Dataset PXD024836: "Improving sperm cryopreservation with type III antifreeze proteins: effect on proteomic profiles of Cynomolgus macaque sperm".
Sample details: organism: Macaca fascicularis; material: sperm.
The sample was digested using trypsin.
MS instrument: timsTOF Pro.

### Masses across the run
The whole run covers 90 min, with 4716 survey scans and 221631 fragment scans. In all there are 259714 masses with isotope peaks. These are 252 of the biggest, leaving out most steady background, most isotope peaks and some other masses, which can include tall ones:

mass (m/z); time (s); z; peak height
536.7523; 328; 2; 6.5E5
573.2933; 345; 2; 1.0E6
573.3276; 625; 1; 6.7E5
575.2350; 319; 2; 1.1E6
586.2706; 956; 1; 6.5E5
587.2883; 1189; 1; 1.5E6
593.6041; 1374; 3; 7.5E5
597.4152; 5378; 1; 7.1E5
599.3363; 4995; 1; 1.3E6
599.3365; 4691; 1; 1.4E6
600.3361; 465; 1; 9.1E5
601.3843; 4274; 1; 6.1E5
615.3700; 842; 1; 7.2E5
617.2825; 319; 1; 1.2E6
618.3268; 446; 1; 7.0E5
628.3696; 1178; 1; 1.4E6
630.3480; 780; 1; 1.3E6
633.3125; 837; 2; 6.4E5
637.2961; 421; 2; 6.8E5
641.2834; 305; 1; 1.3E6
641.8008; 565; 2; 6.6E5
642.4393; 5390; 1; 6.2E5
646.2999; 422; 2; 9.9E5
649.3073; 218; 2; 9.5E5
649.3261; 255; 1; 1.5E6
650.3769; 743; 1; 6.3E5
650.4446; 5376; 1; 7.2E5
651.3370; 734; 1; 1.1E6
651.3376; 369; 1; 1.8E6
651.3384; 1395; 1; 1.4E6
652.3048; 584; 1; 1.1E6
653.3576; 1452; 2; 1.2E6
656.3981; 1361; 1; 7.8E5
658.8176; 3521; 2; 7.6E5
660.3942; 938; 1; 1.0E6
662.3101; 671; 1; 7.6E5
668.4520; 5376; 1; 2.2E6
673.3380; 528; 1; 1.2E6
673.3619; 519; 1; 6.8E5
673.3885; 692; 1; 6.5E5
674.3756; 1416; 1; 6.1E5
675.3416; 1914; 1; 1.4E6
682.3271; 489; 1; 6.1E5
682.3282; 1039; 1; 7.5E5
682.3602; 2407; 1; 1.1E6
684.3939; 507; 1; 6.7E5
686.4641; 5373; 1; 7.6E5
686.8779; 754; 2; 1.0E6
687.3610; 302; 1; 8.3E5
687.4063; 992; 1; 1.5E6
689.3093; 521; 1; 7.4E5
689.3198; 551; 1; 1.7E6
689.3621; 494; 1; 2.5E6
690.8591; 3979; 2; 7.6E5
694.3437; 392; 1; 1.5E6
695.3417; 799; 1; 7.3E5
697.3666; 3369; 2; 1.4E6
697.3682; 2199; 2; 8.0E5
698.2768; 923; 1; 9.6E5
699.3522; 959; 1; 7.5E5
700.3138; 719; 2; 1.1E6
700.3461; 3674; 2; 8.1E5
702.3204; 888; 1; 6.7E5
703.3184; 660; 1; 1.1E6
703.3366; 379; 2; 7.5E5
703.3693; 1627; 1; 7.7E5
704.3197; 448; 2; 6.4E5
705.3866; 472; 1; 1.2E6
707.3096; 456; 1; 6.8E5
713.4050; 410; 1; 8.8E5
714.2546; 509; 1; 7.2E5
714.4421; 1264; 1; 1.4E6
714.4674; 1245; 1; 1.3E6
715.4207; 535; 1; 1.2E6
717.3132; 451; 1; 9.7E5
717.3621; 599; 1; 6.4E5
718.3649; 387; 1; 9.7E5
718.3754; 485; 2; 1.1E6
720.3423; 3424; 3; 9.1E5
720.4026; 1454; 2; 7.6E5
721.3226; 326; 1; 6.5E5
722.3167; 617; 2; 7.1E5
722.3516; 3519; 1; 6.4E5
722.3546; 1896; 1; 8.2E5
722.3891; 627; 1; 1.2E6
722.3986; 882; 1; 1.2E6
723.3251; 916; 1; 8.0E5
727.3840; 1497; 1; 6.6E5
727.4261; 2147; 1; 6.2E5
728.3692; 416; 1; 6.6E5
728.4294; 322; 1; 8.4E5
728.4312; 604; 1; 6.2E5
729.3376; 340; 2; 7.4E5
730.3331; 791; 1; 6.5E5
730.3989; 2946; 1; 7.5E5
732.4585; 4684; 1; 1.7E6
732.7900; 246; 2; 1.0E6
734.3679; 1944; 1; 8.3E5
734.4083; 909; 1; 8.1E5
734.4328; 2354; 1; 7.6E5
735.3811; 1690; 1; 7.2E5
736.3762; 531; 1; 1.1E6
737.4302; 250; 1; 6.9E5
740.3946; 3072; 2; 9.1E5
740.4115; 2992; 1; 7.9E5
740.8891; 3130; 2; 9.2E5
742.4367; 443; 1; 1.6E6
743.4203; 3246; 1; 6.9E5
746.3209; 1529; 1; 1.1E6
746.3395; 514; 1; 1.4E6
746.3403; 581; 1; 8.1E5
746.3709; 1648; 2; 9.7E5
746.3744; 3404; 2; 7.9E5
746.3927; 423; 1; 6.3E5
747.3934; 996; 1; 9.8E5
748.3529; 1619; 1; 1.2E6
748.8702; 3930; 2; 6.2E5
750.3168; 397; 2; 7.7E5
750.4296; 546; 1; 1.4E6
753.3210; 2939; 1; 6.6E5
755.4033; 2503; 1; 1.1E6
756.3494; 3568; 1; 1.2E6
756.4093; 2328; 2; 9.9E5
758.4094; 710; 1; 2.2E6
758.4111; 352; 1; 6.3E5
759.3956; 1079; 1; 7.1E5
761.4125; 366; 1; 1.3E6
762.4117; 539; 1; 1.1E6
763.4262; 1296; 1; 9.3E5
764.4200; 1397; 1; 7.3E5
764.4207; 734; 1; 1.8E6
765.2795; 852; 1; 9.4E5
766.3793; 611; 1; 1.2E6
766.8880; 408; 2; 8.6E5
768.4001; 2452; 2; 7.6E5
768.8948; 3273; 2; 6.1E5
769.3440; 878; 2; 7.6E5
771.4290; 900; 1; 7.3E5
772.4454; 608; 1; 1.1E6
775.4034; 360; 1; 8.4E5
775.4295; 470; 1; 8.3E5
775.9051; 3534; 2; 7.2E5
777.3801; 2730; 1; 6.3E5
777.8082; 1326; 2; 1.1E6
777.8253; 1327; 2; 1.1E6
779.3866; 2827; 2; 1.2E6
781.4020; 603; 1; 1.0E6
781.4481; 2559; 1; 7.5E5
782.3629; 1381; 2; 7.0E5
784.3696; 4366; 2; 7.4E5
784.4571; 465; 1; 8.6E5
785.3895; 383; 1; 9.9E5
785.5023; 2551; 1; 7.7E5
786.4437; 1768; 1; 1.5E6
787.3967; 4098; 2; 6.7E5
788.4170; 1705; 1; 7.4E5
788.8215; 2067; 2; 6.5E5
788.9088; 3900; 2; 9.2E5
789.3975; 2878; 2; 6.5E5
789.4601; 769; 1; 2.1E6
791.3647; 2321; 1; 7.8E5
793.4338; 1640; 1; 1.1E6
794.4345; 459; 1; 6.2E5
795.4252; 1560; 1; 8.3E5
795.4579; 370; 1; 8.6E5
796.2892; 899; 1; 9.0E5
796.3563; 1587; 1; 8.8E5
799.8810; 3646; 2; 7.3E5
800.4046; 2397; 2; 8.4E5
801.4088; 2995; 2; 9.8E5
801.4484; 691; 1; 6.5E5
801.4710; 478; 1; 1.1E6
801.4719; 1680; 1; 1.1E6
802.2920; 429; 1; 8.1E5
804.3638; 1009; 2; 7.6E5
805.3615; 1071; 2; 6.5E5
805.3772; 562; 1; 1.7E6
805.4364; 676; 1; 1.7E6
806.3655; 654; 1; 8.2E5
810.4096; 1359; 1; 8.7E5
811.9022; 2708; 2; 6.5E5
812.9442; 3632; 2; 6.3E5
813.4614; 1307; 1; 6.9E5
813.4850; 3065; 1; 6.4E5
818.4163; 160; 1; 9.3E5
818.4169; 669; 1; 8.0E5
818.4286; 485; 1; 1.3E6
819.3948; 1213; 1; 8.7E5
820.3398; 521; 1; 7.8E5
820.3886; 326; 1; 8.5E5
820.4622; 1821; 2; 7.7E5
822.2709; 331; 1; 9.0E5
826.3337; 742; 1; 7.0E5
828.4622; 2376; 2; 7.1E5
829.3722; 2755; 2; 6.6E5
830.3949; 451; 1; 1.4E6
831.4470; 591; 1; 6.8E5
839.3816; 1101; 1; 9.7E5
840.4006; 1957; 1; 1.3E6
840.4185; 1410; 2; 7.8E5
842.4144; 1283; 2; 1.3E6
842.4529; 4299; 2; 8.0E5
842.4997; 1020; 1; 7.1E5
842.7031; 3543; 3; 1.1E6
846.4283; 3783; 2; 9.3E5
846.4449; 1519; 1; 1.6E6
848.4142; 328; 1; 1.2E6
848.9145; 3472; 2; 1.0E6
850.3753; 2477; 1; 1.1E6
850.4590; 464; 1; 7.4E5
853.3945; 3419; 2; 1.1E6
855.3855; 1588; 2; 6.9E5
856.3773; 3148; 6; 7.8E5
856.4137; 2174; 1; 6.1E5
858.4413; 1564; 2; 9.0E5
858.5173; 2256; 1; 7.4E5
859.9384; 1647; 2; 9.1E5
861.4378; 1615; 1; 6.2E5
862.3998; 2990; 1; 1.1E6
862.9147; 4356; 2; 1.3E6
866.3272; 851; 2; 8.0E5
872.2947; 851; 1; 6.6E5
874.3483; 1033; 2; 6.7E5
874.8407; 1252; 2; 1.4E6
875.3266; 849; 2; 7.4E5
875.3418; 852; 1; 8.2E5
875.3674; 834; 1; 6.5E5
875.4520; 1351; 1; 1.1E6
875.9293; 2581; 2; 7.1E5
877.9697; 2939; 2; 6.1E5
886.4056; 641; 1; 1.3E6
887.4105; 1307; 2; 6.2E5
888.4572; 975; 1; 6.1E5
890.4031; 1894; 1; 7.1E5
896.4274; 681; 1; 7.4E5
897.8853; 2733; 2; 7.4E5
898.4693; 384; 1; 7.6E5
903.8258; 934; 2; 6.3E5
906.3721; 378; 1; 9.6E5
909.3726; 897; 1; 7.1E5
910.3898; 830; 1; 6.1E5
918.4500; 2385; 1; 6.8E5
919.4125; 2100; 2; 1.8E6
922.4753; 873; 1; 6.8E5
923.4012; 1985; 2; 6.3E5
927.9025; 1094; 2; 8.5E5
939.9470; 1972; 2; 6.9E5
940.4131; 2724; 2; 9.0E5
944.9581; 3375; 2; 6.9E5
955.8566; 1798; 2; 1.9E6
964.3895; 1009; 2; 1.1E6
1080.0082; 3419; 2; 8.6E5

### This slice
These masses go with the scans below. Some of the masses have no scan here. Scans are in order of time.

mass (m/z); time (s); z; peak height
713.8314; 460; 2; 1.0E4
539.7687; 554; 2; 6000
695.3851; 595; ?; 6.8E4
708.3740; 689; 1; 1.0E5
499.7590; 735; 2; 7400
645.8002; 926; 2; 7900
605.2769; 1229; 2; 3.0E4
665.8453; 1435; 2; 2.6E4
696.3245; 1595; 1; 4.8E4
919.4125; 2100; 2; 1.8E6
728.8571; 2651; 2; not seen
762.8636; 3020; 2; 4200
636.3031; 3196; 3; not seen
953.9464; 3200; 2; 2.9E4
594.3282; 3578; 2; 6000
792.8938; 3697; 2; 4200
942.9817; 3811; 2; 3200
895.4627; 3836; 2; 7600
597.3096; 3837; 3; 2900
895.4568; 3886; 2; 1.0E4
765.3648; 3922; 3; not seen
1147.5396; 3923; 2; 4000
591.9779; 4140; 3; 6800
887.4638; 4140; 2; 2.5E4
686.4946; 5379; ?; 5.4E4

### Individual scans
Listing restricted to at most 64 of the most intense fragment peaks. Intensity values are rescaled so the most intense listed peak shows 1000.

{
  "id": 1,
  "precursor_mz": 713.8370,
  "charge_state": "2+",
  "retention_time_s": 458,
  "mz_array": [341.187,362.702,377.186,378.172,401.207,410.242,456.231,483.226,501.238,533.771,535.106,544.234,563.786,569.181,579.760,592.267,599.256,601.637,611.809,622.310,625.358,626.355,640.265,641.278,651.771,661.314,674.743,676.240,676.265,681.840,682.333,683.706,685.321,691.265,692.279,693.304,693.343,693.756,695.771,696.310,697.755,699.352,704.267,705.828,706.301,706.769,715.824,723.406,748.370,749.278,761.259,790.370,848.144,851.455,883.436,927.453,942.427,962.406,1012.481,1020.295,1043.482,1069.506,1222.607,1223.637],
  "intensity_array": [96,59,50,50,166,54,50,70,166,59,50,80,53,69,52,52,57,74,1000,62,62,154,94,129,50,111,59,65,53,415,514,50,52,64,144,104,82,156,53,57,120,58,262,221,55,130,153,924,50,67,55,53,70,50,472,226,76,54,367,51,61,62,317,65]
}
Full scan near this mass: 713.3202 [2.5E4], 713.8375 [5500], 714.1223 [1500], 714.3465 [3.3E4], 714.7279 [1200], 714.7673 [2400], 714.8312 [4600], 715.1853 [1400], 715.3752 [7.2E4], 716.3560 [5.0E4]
Candidate peptides:
1. GM[Oxidation]PLEC[Carbamidomethyl]PPKPER 99%
Identified fragments:
| m/z | ion |
|---|---|
| 401.207 | y3 |
| 626.355 | y5 |
| 723.406 | y6 |
| 883.436 | y7 |
| 1012.481 | y8 |
| 1222.607 | y10 |
| 611.809 | y10^2+ |
| 685.321 | y11^2+ |
| 544.234 | b5 |
| 704.267 | b6 |
| 640.265 | b6-64 |
| 681.840 | p-64^2+ |

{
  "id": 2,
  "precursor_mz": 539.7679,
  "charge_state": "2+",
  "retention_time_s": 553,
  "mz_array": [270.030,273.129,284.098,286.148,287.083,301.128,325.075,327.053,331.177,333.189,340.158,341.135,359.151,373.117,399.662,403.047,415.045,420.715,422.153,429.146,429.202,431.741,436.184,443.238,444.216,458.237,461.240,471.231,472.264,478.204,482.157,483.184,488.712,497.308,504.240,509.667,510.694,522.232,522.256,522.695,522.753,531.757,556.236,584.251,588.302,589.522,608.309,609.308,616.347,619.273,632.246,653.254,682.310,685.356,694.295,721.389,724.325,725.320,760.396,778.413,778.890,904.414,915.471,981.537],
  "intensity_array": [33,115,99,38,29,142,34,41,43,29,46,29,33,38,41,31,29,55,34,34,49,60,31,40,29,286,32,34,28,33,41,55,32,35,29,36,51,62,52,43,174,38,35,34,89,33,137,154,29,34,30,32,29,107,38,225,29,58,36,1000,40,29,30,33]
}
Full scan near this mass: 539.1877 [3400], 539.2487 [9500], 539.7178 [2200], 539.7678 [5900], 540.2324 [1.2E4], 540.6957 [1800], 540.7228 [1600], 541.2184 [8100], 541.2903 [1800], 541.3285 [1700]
Candidate peptides:
1. YHGIFQASR 99%
Identified fragments:
| m/z | ion |
|---|---|
| 333.189 | y3 |
| 461.240 | y4 |
| 608.309 | y5 |
| 721.389 | y6 |
| 778.413 | y7 |
| 915.471 | y8 |
| 458.237 | y8^2+ |
| 301.128 | b2 |
| 471.231 | b4 |
| 904.414 | b8 |
| 443.238 | y4-18 |
| 444.216 | y4-17 |
| 760.396 | y7-18 |
| 273.129 | a2 |

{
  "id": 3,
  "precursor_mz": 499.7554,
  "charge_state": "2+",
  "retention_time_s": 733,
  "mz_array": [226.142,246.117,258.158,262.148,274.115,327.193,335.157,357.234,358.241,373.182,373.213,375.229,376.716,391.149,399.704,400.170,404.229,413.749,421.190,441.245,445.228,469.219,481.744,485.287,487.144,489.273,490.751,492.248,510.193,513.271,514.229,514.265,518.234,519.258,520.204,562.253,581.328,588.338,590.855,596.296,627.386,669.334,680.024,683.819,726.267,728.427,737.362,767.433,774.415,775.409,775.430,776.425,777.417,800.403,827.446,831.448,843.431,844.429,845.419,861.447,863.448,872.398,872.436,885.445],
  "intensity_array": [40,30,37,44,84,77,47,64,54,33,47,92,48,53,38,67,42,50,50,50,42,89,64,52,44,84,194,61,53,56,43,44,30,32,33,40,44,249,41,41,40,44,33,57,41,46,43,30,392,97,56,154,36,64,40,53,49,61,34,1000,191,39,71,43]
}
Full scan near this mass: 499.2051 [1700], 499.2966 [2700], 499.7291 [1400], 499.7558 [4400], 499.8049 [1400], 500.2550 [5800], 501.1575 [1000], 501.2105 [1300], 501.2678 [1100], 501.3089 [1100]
Candidate peptides:
1. HSWVNLSR 99%
Identified fragments:
| m/z | ion |
|---|---|
| 262.148 | y2 |
| 375.229 | y3 |
| 489.273 | y4 |
| 588.338 | y5 |
| 774.415 | y6 |
| 861.447 | y7 |
| 737.362 | b6 |
| 843.431 | y7-18 |
| 844.429 | y7-17 |
| 490.751 | p-18^2+ |
| 274.115 | int(SW) |
| 373.182 | int(SWV) |

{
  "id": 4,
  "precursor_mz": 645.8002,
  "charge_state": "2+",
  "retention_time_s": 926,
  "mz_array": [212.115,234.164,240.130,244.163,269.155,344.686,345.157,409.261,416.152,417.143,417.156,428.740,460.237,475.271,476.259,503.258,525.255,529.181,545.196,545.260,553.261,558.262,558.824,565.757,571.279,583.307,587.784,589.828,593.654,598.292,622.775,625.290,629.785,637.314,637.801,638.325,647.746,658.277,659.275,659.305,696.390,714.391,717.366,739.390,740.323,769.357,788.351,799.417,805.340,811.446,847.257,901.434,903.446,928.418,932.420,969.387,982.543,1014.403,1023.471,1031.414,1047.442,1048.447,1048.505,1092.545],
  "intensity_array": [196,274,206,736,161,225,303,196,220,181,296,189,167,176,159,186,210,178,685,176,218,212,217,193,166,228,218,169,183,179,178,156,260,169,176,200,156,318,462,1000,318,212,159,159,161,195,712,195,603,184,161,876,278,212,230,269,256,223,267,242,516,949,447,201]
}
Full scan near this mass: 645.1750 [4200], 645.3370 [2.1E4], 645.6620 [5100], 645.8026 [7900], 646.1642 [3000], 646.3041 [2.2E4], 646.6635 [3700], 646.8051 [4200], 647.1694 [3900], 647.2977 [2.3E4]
Candidate peptides:
1. GNAFIEHYDPK 99%
Identified fragments:
| m/z | ion |
|---|---|
| 244.163 | y2 |
| 659.305 | y5 |
| 788.351 | y6 |
| 901.434 | y7 |
| 1048.505 | y8 |
| 503.258 | b5 |
| 769.357 | b7 |
| 932.420 | b8 |
| 1047.442 | b9 |
| 416.152 | int(HYD) |
| 545.196 | int(EHYD) |

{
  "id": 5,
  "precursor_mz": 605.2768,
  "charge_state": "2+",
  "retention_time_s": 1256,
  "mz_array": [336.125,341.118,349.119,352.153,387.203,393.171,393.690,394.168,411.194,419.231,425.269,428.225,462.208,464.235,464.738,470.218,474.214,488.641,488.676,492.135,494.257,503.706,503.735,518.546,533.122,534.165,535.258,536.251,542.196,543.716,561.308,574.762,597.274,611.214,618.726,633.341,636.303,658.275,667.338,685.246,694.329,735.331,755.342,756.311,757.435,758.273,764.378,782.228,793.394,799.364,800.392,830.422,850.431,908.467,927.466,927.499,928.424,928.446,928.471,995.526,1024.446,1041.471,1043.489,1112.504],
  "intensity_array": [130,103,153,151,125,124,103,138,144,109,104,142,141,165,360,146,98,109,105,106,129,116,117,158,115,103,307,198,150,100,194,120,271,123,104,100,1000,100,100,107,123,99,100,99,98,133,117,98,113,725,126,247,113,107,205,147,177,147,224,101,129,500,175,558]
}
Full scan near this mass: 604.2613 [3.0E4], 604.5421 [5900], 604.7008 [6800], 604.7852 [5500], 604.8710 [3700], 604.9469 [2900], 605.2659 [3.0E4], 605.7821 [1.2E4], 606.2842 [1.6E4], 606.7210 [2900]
Candidate peptides:
1. PANQYTWSSR 99%
Identified fragments:
| m/z | ion |
|---|---|
| 535.258 | y4 |
| 636.303 | y5 |
| 799.364 | y6 |
| 1041.471 | y8 |
| 1112.504 | y9 |
| 411.194 | b4 |
| 1024.446 | y8-17 |
| 394.168 | b4-17 |
| 658.275 | b6-17 |
| 393.171 | int(QYT) |

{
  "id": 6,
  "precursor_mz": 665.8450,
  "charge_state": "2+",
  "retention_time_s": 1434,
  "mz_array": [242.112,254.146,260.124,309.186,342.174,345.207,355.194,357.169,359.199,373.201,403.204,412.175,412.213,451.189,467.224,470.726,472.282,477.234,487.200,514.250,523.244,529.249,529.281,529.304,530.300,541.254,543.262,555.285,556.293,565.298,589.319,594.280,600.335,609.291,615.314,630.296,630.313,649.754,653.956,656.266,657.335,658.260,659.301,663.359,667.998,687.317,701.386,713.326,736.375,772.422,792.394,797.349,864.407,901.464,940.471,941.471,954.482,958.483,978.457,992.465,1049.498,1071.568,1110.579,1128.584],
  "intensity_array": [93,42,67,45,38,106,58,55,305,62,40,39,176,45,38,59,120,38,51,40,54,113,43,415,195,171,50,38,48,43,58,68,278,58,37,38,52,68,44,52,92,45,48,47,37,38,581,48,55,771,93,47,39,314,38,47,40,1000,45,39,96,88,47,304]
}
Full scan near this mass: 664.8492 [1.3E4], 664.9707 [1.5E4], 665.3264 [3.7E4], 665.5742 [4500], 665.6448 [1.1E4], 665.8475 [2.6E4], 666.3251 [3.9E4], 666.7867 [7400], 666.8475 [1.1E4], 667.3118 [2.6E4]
Candidate peptides:
1. TTGLGEATAGLPSR 99%
Identified fragments:
| m/z | ion |
|---|---|
| 359.199 | y3 |
| 472.282 | y4 |
| 529.304 | y5 |
| 600.335 | y6 |
| 701.386 | y7 |
| 772.422 | y8 |
| 901.464 | y9 |
| 958.483 | y10 |
| 1071.568 | y11 |
| 1128.584 | y12 |
| 260.124 | b3 |
| 373.201 | b4 |
| 630.296 | b7 |
| 342.174 | y3-17 |
| 940.471 | y10-18 |
| 1110.579 | y12-18 |
| 242.112 | b3-18 |
| 355.194 | b4-18 |
| 412.213 | b5-18 |
| 541.254 | b6-18 |
| 954.482 | b11-18 |
| 345.207 | a4 |
| 657.335 | p-17^2+ |

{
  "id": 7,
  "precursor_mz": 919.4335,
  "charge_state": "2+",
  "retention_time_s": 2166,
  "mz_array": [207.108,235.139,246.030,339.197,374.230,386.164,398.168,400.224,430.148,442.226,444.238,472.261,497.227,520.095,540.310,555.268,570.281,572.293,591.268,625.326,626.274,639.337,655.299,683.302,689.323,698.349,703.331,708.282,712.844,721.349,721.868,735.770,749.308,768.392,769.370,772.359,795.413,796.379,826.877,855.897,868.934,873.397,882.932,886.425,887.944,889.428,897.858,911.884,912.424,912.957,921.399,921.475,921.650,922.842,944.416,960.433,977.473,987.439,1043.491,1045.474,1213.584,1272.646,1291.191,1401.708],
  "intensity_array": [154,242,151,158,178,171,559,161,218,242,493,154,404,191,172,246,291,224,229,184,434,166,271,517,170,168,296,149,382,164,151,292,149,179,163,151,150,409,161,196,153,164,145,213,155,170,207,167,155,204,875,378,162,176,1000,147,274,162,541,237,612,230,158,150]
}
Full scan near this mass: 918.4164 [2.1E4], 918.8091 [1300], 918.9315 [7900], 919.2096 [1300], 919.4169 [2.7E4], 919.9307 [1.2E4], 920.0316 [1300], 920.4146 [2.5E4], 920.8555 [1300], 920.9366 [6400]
Candidate peptides:
1. AYYVEGIVNQEQPEAK 90%
Identified fragments:
| m/z | ion |
|---|---|
| 444.238 | y4 |
| 572.293 | y5 |
| 398.168 | b3 |
| 497.227 | b4 |
| 626.274 | b5 |
| 683.302 | b6 |
| 796.379 | b7 |
| 555.268 | y5-17 |
| 207.108 | a2 |
| 655.299 | a6 |

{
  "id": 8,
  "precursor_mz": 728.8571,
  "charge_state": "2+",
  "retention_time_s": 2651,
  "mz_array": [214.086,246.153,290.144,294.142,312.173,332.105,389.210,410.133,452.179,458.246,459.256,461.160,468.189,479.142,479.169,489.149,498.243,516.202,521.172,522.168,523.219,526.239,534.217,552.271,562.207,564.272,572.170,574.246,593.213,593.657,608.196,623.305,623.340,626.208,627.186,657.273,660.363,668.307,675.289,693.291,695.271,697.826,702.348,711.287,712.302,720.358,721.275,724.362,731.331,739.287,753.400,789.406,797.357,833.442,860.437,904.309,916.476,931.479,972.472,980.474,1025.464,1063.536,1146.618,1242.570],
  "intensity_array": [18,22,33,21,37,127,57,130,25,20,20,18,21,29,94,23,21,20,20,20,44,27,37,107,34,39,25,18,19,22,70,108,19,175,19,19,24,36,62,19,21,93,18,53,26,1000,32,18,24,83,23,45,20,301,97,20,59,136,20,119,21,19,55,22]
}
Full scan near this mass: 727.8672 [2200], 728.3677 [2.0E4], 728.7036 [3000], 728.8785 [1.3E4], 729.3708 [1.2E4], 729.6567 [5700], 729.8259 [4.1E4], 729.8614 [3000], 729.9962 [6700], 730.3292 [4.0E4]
Candidate peptides:
1. GPGGAWAAEVISDAR 90%
Identified fragments:
| m/z | ion |
|---|---|
| 246.153 | y2 |
| 660.363 | y6 |
| 789.406 | y7 |
| 860.437 | y8 |
| 931.479 | y9 |
| 623.305 | y12^2+ |
| 526.239 | b6 |
| 668.307 | b8 |
| 797.357 | b9 |
| 498.243 | a6 |
| 720.358 | p-17^2+ |
Further peaks fit a co-eluting peptide: SEDFM[Oxidation]LPAYVDR (2+, m/z 729.82): y2 290.144, b3 332.105, y3 389.210, y4 552.271, b5 626.208, b6 739.287, y7 833.442, y8 980.474, y10 1242.570

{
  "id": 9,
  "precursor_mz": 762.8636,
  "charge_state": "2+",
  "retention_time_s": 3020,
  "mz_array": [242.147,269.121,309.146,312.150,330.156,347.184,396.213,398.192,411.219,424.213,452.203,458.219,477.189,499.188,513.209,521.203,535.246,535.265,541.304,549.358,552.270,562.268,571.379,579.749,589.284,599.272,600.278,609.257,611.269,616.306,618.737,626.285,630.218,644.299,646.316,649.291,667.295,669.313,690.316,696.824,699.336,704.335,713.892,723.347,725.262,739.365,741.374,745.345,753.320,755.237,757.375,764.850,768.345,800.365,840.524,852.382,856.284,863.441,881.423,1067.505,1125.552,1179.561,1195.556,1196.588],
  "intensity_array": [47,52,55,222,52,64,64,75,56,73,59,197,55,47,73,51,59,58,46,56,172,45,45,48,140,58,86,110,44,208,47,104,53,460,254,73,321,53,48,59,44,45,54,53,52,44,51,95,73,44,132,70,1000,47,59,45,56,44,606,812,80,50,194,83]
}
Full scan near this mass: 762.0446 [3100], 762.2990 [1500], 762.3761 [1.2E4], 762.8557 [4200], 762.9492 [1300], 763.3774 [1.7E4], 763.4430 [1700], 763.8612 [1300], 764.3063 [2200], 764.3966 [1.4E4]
Candidate peptides:
1. DTLQWITDQYNK 99%
Identified fragments:
| m/z | ion |
|---|---|
| 424.213 | y3 |
| 552.270 | y4 |
| 667.295 | y5 |
| 768.345 | y6 |
| 881.423 | y7 |
| 1067.505 | y8 |
| 1195.556 | y9 |
| 458.219 | b4 |
| 644.299 | b5 |
| 757.375 | b6 |
| 535.246 | y4-17 |
| 649.291 | y5-18 |
| 589.284 | y9-18^2+ |
| 646.316 | y10-17^2+ |
| 312.150 | b3-18 |
| 626.285 | b5-18 |
| 739.365 | b6-18 |
| 242.147 | int(LQ) |
| 541.304 | int(LQWI) |

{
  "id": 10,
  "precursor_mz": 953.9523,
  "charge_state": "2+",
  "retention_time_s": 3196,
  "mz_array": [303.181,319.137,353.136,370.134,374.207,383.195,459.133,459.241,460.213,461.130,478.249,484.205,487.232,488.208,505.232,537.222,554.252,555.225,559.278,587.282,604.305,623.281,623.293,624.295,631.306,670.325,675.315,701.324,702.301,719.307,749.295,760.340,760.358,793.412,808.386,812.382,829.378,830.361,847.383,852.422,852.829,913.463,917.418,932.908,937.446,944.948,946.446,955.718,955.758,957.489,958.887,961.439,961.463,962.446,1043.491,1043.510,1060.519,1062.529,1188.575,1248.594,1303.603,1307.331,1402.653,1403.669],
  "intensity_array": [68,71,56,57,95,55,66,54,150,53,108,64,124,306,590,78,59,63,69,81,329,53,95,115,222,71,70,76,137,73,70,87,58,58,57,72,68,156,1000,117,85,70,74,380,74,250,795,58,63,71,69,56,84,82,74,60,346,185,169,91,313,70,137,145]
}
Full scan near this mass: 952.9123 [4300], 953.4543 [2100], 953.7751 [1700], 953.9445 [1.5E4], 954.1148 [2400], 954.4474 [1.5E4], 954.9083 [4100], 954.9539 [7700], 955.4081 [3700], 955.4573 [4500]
Candidate peptides:
1. FGSNVVDELVSEEQAQR 99%
Identified fragments:
| m/z | ion |
|---|---|
| 303.181 | y2 |
| 374.207 | y3 |
| 631.306 | y5 |
| 760.358 | y6 |
| 847.383 | y7 |
| 946.446 | y8 |
| 1188.575 | y10 |
| 1303.603 | y11 |
| 1402.653 | y12 |
| 808.386 | y14^2+ |
| 505.232 | b5 |
| 604.305 | b6 |
| 961.463 | b9 |
| 1060.519 | b10 |
| 829.378 | y7-18 |
| 487.232 | b5-18 |
| 488.208 | b5-17 |
| 587.282 | b6-17 |
| 701.324 | b7-18 |
| 702.301 | b7-17 |
| 830.361 | b8-18 |
| 1043.510 | b10-17 |
| 944.948 | p-18^2+ |

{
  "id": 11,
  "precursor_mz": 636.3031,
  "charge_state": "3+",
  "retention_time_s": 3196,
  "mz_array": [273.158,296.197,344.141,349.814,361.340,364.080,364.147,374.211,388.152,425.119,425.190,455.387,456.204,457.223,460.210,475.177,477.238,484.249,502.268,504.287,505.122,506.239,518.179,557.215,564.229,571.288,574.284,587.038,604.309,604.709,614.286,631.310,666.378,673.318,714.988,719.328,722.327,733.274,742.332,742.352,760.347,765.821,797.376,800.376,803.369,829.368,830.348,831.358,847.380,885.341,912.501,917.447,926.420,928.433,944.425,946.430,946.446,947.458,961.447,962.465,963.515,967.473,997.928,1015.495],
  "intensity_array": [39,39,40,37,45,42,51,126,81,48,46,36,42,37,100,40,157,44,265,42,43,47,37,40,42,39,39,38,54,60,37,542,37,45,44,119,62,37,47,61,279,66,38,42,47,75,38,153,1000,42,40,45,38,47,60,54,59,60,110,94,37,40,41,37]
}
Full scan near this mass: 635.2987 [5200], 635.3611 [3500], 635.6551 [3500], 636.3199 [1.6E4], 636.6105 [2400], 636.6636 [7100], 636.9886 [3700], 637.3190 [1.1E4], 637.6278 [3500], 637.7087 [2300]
The same neutral mass as scan 10, at another charge and at about the same time. Recurring here: that scan's b6, b9, y3, y5, y6, y7 and y8.
Candidate peptides:
1. FGSNVVDELVSEEQAQR 99%
Identified fragments:
| m/z | ion |
|---|---|
| 374.211 | y3 |
| 502.268 | y4 |
| 631.310 | y5 |
| 760.347 | y6 |
| 847.380 | y7 |
| 946.446 | y8 |
| 604.309 | b6 |
| 719.328 | b7 |
| 961.447 | b9 |
| 614.286 | y5-17 |
| 742.332 | y6-18 |
| 829.368 | y7-18 |
| 830.348 | y7-17 |
| 928.433 | y8-18 |
| 388.152 | b4-18 |
| 944.425 | b9-17 |
| 344.141 | int(VDE) |
| 457.223 | int(VDEL) |
| 947.458 | y8 iso1 |

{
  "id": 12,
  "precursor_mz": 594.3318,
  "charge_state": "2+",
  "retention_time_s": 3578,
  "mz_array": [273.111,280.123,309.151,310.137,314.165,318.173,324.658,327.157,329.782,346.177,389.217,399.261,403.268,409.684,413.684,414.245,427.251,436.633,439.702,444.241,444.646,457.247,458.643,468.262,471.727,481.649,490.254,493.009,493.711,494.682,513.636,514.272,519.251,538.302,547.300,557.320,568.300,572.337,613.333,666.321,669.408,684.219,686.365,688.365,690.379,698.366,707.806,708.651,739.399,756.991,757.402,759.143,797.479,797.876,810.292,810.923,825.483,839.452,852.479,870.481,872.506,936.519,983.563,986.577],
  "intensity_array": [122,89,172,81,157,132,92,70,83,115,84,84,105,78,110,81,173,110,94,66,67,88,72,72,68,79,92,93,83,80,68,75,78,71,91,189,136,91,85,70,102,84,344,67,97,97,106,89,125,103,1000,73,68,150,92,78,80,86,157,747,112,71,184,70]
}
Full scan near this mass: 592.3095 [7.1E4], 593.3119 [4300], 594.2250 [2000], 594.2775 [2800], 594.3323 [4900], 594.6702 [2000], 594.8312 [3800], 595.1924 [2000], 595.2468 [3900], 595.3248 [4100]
Candidate peptides:
1. GFIIAEIVES[Dehydrated]K 50%
2. GFIIAEIVE[Dehydrated]SK 40%
Same sequence; the site is what is uncertain.
Identified fragments under the best match:
| m/z | ion |
|---|---|
| 444.241 | y4 |
| 557.320 | y5 |
| 686.365 | y6 |
| 757.402 | y7 |
| 870.481 | y8 |
| 983.563 | y9 |
| 318.173 | b3 |
| 327.157 | y3-18 |
| 739.399 | y7-18 |
| 852.479 | y8-18 |
| 613.333 | b6-18 |
| 825.483 | b8-18 |
| 314.165 | int(IAE) |
| 427.251 | int(IIAE) |

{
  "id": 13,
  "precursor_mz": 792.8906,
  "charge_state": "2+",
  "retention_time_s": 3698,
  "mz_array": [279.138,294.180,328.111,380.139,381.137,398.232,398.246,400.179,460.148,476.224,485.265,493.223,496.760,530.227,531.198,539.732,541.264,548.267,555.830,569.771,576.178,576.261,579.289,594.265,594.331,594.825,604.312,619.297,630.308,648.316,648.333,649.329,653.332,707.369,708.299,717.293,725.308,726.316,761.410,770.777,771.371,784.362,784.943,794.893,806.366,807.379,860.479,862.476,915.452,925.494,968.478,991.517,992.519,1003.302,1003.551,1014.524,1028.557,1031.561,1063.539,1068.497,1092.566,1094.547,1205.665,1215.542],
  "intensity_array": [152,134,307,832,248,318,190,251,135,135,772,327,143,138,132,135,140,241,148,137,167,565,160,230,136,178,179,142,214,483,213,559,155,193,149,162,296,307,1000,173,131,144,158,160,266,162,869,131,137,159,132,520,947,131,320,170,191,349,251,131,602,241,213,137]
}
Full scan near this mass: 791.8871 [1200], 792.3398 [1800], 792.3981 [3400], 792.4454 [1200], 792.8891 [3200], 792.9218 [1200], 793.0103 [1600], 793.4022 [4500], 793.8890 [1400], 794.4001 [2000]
Candidate peptides:
1. TDYLTMVLYSPGPK 99%
Identified fragments:
| m/z | ion |
|---|---|
| 398.232 | y4 |
| 485.265 | y5 |
| 648.333 | y6 |
| 761.410 | y7 |
| 860.479 | y8 |
| 991.517 | y9 |
| 1092.566 | y10 |
| 1205.665 | y11 |
| 380.139 | b3 |
| 493.223 | b4 |
| 594.265 | b5 |
| 725.308 | b6 |
| 630.308 | y6-18 |
| 594.331 | y11-18^2+ |
| 576.261 | b5-18 |
| 806.366 | b7-18 |

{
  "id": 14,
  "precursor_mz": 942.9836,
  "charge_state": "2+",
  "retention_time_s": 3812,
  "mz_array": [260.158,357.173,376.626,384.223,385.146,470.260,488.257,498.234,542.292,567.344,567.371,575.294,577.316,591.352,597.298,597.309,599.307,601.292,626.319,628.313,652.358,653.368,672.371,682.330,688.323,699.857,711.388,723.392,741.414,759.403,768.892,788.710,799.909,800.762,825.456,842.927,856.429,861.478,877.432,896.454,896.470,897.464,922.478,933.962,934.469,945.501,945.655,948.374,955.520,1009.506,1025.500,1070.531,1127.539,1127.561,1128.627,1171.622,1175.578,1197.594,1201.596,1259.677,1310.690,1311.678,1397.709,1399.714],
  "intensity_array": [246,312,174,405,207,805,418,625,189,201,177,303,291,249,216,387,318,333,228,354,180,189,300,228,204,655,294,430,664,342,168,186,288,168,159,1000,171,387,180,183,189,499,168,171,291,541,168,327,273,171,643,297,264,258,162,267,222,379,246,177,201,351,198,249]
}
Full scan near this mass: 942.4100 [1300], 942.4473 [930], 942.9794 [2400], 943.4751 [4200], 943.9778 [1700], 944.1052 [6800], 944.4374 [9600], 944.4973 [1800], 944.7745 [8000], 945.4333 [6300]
Candidate peptides:
1. SISSISLATEWLVGEHR 99%
Identified fragments:
| m/z | ion |
|---|---|
| 498.234 | y4 |
| 597.309 | y5 |
| 896.470 | y7 |
| 1025.500 | y8 |
| 1197.594 | y10 |
| 599.307 | y10^2+ |
| 1310.690 | y11 |
| 1397.709 | y12 |
| 842.927 | y15^2+ |
| 575.294 | b6 |
| 1175.578 | b11 |
| 357.173 | b4-18 |
| 470.260 | b5-18 |
| 741.414 | b8-18 |
| 260.158 | a3 |
| 934.469 | p-17^2+ |

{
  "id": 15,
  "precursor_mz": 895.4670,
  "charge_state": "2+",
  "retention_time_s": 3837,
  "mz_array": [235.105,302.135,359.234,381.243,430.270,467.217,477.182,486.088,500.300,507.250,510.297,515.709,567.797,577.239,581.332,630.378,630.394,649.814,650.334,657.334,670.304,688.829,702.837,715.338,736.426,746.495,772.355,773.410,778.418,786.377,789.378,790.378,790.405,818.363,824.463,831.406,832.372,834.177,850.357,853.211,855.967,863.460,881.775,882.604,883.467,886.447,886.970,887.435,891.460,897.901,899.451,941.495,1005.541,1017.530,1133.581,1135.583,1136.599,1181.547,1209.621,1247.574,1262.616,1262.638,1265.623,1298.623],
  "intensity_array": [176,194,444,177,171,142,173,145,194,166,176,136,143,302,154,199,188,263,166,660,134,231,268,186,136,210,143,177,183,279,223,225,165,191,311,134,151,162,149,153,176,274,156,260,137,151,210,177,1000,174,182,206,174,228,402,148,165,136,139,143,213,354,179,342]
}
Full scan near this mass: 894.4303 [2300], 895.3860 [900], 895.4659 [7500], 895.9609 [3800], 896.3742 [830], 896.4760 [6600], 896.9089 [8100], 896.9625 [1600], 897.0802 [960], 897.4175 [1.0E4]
Candidate peptides:
1. LVSEVEELNM[Oxidation]SLAALR 99%
Identified fragments:
| m/z | ion |
|---|---|
| 359.234 | y3 |
| 430.270 | y4 |
| 630.394 | y6 |
| 891.460 | y8 |
| 1133.581 | y10 |
| 1262.638 | y11 |
| 789.378 | y14^2+ |
| 657.334 | b6 |
| 786.377 | b7 |
| 899.451 | b8 |
| 1247.574 | b11 |
| 863.460 | p-64^2+ |
| 886.447 | p-18^2+ |

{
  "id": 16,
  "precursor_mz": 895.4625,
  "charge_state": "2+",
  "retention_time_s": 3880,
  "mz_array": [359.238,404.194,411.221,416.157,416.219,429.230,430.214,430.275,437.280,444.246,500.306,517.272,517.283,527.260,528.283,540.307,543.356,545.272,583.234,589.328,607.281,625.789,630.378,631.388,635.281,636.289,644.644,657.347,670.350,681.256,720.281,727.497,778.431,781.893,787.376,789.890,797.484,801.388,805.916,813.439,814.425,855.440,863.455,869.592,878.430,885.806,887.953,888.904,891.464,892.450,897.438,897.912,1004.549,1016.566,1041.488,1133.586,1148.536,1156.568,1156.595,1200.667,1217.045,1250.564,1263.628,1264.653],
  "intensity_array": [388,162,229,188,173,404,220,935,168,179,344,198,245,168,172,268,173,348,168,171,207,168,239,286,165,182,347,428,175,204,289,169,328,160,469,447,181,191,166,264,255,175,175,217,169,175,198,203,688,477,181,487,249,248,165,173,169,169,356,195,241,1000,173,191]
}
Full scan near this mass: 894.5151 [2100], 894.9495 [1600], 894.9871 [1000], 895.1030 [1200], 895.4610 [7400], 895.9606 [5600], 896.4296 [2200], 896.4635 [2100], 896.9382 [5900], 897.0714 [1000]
The same precursor as scan 15. The peaks in common include that scan's b6, y3, y4, y8 and y10.
Candidate peptides:
1. LVSEVEELNM[Oxidation]SLAALR 90%
Identified fragments:
| m/z | ion |
|---|---|
| 359.238 | y3 |
| 430.275 | y4 |
| 543.356 | y5 |
| 891.464 | y8 |
| 1004.549 | y9 |
| 1133.586 | y10 |
| 429.230 | b4 |
| 657.347 | b6 |
| 411.221 | b4-18 |

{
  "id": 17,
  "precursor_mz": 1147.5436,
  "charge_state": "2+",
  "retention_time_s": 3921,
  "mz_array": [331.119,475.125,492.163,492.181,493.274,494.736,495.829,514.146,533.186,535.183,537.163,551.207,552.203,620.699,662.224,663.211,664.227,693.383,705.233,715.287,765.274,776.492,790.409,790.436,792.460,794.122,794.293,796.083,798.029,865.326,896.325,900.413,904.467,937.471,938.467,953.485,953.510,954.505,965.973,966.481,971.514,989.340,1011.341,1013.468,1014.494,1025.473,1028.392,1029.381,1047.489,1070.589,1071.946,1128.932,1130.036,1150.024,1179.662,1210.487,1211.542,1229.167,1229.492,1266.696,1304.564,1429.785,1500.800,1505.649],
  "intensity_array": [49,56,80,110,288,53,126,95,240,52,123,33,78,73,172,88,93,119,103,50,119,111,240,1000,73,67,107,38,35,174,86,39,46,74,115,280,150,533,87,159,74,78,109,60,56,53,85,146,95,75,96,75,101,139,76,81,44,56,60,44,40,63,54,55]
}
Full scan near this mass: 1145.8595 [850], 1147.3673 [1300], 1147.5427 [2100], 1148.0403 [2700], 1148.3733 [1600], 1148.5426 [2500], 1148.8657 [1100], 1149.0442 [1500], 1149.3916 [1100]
Candidate peptides:
1. SNYGEEGGAYSLLYPTVFAQK 90%
Identified fragments:
| m/z | ion |
|---|---|
| 493.274 | y4 |
| 693.383 | y6 |
| 790.436 | y7 |
| 953.510 | y8 |
| 1179.662 | y10 |
| 1266.696 | y11 |
| 1429.785 | y12 |
| 1500.800 | y13 |
| 551.207 | b5 |
| 794.293 | b8 |
| 865.326 | b9 |
| 1028.392 | b10 |
| 533.186 | b5-18 |
| 662.224 | b6-18 |
| 663.211 | b6-17 |
| 1210.487 | b12-18 |

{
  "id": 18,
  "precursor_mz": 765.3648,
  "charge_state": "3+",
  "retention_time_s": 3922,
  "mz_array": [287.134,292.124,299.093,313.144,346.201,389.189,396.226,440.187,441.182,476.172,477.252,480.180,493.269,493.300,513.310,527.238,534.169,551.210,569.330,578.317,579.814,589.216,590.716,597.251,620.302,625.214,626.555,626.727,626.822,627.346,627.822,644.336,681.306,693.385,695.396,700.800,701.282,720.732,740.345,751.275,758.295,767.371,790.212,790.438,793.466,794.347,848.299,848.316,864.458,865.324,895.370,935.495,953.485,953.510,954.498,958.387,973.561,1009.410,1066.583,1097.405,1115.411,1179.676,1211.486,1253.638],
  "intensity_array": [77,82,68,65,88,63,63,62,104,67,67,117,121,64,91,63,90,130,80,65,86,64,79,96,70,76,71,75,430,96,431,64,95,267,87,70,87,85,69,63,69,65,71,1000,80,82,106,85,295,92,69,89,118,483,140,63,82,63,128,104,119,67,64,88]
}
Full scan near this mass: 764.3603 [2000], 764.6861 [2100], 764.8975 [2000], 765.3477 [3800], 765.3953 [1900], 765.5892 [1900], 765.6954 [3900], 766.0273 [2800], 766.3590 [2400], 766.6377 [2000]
The same neutral mass as scan 17, at another charge and at about the same time. The peaks in common include scan 17's b5, b9, y4, y6, y7, y8 and y10.
Candidate peptides:
1. SNYGEEGGAYSLLYPTVFAQK 90%
Identified fragments:
| m/z | ion |
|---|---|
| 346.201 | y3 |
| 493.269 | y4 |
| 693.385 | y6 |
| 790.438 | y7 |
| 953.510 | y8 |
| 477.252 | y8^2+ |
| 1066.583 | y9 |
| 1179.676 | y10 |
| 551.210 | b5 |
| 865.324 | b9 |
| 1115.411 | b11 |
| 935.495 | y8-18 |
| 534.169 | b5-17 |
| 848.299 | b9-17 |
| 1097.405 | b11-18 |
| 1211.486 | b12-17 |
| 292.124 | int(GAY) |
| 644.336 | int(PTVFAQ) |

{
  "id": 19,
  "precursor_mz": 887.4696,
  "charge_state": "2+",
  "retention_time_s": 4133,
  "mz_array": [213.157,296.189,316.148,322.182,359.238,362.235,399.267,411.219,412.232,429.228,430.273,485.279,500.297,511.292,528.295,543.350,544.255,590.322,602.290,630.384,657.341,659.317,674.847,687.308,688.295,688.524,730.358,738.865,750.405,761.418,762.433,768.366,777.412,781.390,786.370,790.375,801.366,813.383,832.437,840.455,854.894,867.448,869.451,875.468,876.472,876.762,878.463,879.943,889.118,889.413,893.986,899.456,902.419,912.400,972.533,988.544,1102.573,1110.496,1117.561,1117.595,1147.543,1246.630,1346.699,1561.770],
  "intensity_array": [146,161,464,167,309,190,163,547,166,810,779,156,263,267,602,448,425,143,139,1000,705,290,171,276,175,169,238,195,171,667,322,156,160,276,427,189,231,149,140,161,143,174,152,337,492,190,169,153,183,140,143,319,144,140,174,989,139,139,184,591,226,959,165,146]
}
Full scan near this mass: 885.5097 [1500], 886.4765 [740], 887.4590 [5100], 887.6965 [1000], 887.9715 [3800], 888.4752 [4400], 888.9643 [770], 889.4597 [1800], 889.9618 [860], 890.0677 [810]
Against scan 16, this peptide measures about 15.99 Da lighter. Recurring here: that scan's b4, b6, y3, y4 and y5. Shifted by that mass: that scan's y8 to 875.468, y9 to 988.544, y10 to 1117.595.
Candidate peptides:
1. LVSEVEELNMSLAALR 99%
Identified fragments:
| m/z | ion |
|---|---|
| 359.238 | y3 |
| 430.273 | y4 |
| 543.350 | y5 |
| 630.384 | y6 |
| 761.418 | y7 |
| 875.468 | y8 |
| 988.544 | y9 |
| 1117.595 | y10 |
| 1246.630 | y11 |
| 1561.770 | y14 |
| 781.390 | y14^2+ |
| 213.157 | b2 |
| 429.228 | b4 |
| 528.295 | b5 |
| 657.341 | b6 |
| 786.370 | b7 |
| 899.456 | b8 |
| 411.219 | b4-18 |
| 768.366 | b7-18 |
| 878.463 | p-18^2+ |
| 316.148 | int(VSE) |

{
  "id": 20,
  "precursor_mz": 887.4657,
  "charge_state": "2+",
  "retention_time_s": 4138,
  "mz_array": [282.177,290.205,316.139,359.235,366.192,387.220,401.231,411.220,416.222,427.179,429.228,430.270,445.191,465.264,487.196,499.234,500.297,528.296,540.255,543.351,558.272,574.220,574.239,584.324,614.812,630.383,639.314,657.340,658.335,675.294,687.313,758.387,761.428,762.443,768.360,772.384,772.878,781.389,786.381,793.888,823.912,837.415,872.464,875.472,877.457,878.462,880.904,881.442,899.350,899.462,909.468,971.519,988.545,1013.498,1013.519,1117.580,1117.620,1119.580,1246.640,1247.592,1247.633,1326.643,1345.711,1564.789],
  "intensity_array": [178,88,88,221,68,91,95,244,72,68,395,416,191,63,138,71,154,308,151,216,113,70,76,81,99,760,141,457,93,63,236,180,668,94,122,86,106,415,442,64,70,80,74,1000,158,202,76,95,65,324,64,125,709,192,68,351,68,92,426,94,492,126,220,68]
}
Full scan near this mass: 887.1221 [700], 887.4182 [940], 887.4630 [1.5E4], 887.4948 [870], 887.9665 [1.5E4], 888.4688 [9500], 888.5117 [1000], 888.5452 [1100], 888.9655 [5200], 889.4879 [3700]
The same precursor as scan 19 and at about the same time. Shared peaks include scan 19's y5, y6, y7, y8, y9, y10, y11 and y14^2+.
Candidate peptides:
1. LVSEVEELNMSLAALR 99%
Identified fragments:
| m/z | ion |
|---|---|
| 359.235 | y3 |
| 430.270 | y4 |
| 543.351 | y5 |
| 630.383 | y6 |
| 761.428 | y7 |
| 875.472 | y8 |
| 988.545 | y9 |
| 1117.620 | y10 |
| 1246.640 | y11 |
| 1345.711 | y12 |
| 781.389 | y14^2+ |
| 429.228 | b4 |
| 528.296 | b5 |
| 657.340 | b6 |
| 786.381 | b7 |
| 899.462 | b8 |
| 1013.519 | b9 |
| 971.519 | y9-17 |
| 614.812 | y11-18^2+ |
| 772.384 | y14-18^2+ |
| 772.878 | y14-17^2+ |
| 282.177 | b3-18 |
| 411.220 | b4-18 |
| 768.360 | b7-18 |
| 881.442 | b8-18 |
| 1326.643 | b12-18 |
| 758.387 | a7 |
| 878.462 | p-18^2+ |
| 445.191 | int(SEVE) |
| 487.196 | int(EVEE) |
| 1247.633 | y11 iso1 |

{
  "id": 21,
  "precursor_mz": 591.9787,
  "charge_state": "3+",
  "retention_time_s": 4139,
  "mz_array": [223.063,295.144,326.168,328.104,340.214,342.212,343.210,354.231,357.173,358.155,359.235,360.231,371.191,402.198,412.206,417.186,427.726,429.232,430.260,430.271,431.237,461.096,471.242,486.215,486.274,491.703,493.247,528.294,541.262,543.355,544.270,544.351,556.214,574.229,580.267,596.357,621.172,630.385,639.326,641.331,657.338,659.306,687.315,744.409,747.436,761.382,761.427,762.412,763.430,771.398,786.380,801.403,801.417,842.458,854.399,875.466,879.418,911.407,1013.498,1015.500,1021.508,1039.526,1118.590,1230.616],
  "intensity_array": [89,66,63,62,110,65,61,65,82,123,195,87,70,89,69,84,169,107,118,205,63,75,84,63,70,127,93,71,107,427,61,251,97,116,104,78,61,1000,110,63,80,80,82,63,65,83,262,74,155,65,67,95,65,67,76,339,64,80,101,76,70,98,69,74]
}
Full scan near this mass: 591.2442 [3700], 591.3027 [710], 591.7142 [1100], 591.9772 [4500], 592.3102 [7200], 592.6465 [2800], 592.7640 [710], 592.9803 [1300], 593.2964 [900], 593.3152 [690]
Same neutral mass as scan 20, in a different charge state and at about the same time. Recurring here: that scan's b7, b9, y3, y4, y5, y6, y7 and y8.
Candidate peptides:
1. LVSEVEELNMSLAALR 99%
Identified fragments:
| m/z | ion |
|---|---|
| 359.235 | y3 |
| 430.271 | y4 |
| 543.355 | y5 |
| 630.385 | y6 |
| 761.427 | y7 |
| 875.466 | y8 |
| 429.232 | b4 |
| 528.294 | b5 |
| 657.338 | b6 |
| 786.380 | b7 |
| 1013.498 | b9 |
| 342.212 | y3-17 |
| 744.409 | y7-17 |
| 639.326 | b6-18 |
| 357.173 | int(ELN) |
| 358.155 | int(EVE) |
| 471.242 | int(VEEL) |
| 486.215 | int(EELN) |

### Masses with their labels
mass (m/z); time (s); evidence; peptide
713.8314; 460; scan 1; GM[Oxidation]PLEC[Carbamidomethyl]PPKPER
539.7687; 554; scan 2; YHGIFQASR
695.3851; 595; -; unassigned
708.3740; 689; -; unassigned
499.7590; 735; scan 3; HSWVNLSR
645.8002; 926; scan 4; GNAFIEHYDPK
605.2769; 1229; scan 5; PANQYTWSSR
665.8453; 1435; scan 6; TTGLGEATAGLPSR
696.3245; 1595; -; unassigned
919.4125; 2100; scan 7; AYYVEGIVNQEQPEAK
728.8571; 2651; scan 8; GPGGAWAAEVISDAR
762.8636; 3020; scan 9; DTLQWITDQYNK
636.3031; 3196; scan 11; FGSNVVDELVSEEQAQR
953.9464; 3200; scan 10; FGSNVVDELVSEEQAQR
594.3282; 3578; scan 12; GFIIAEIVES[Dehydrated]K (site uncertain)
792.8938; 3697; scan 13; TDYLTMVLYSPGPK
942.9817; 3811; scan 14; SISSISLATEWLVGEHR
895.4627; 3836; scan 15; LVSEVEELNM[Oxidation]SLAALR
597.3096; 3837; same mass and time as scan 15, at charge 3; LVSEVEELNM[Oxidation]SLAALR
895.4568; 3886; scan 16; LVSEVEELNM[Oxidation]SLAALR
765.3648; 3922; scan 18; SNYGEEGGAYSLLYPTVFAQK
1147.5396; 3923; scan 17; SNYGEEGGAYSLLYPTVFAQK
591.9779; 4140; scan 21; LVSEVEELNMSLAALR
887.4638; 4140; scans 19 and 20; LVSEVEELNMSLAALR
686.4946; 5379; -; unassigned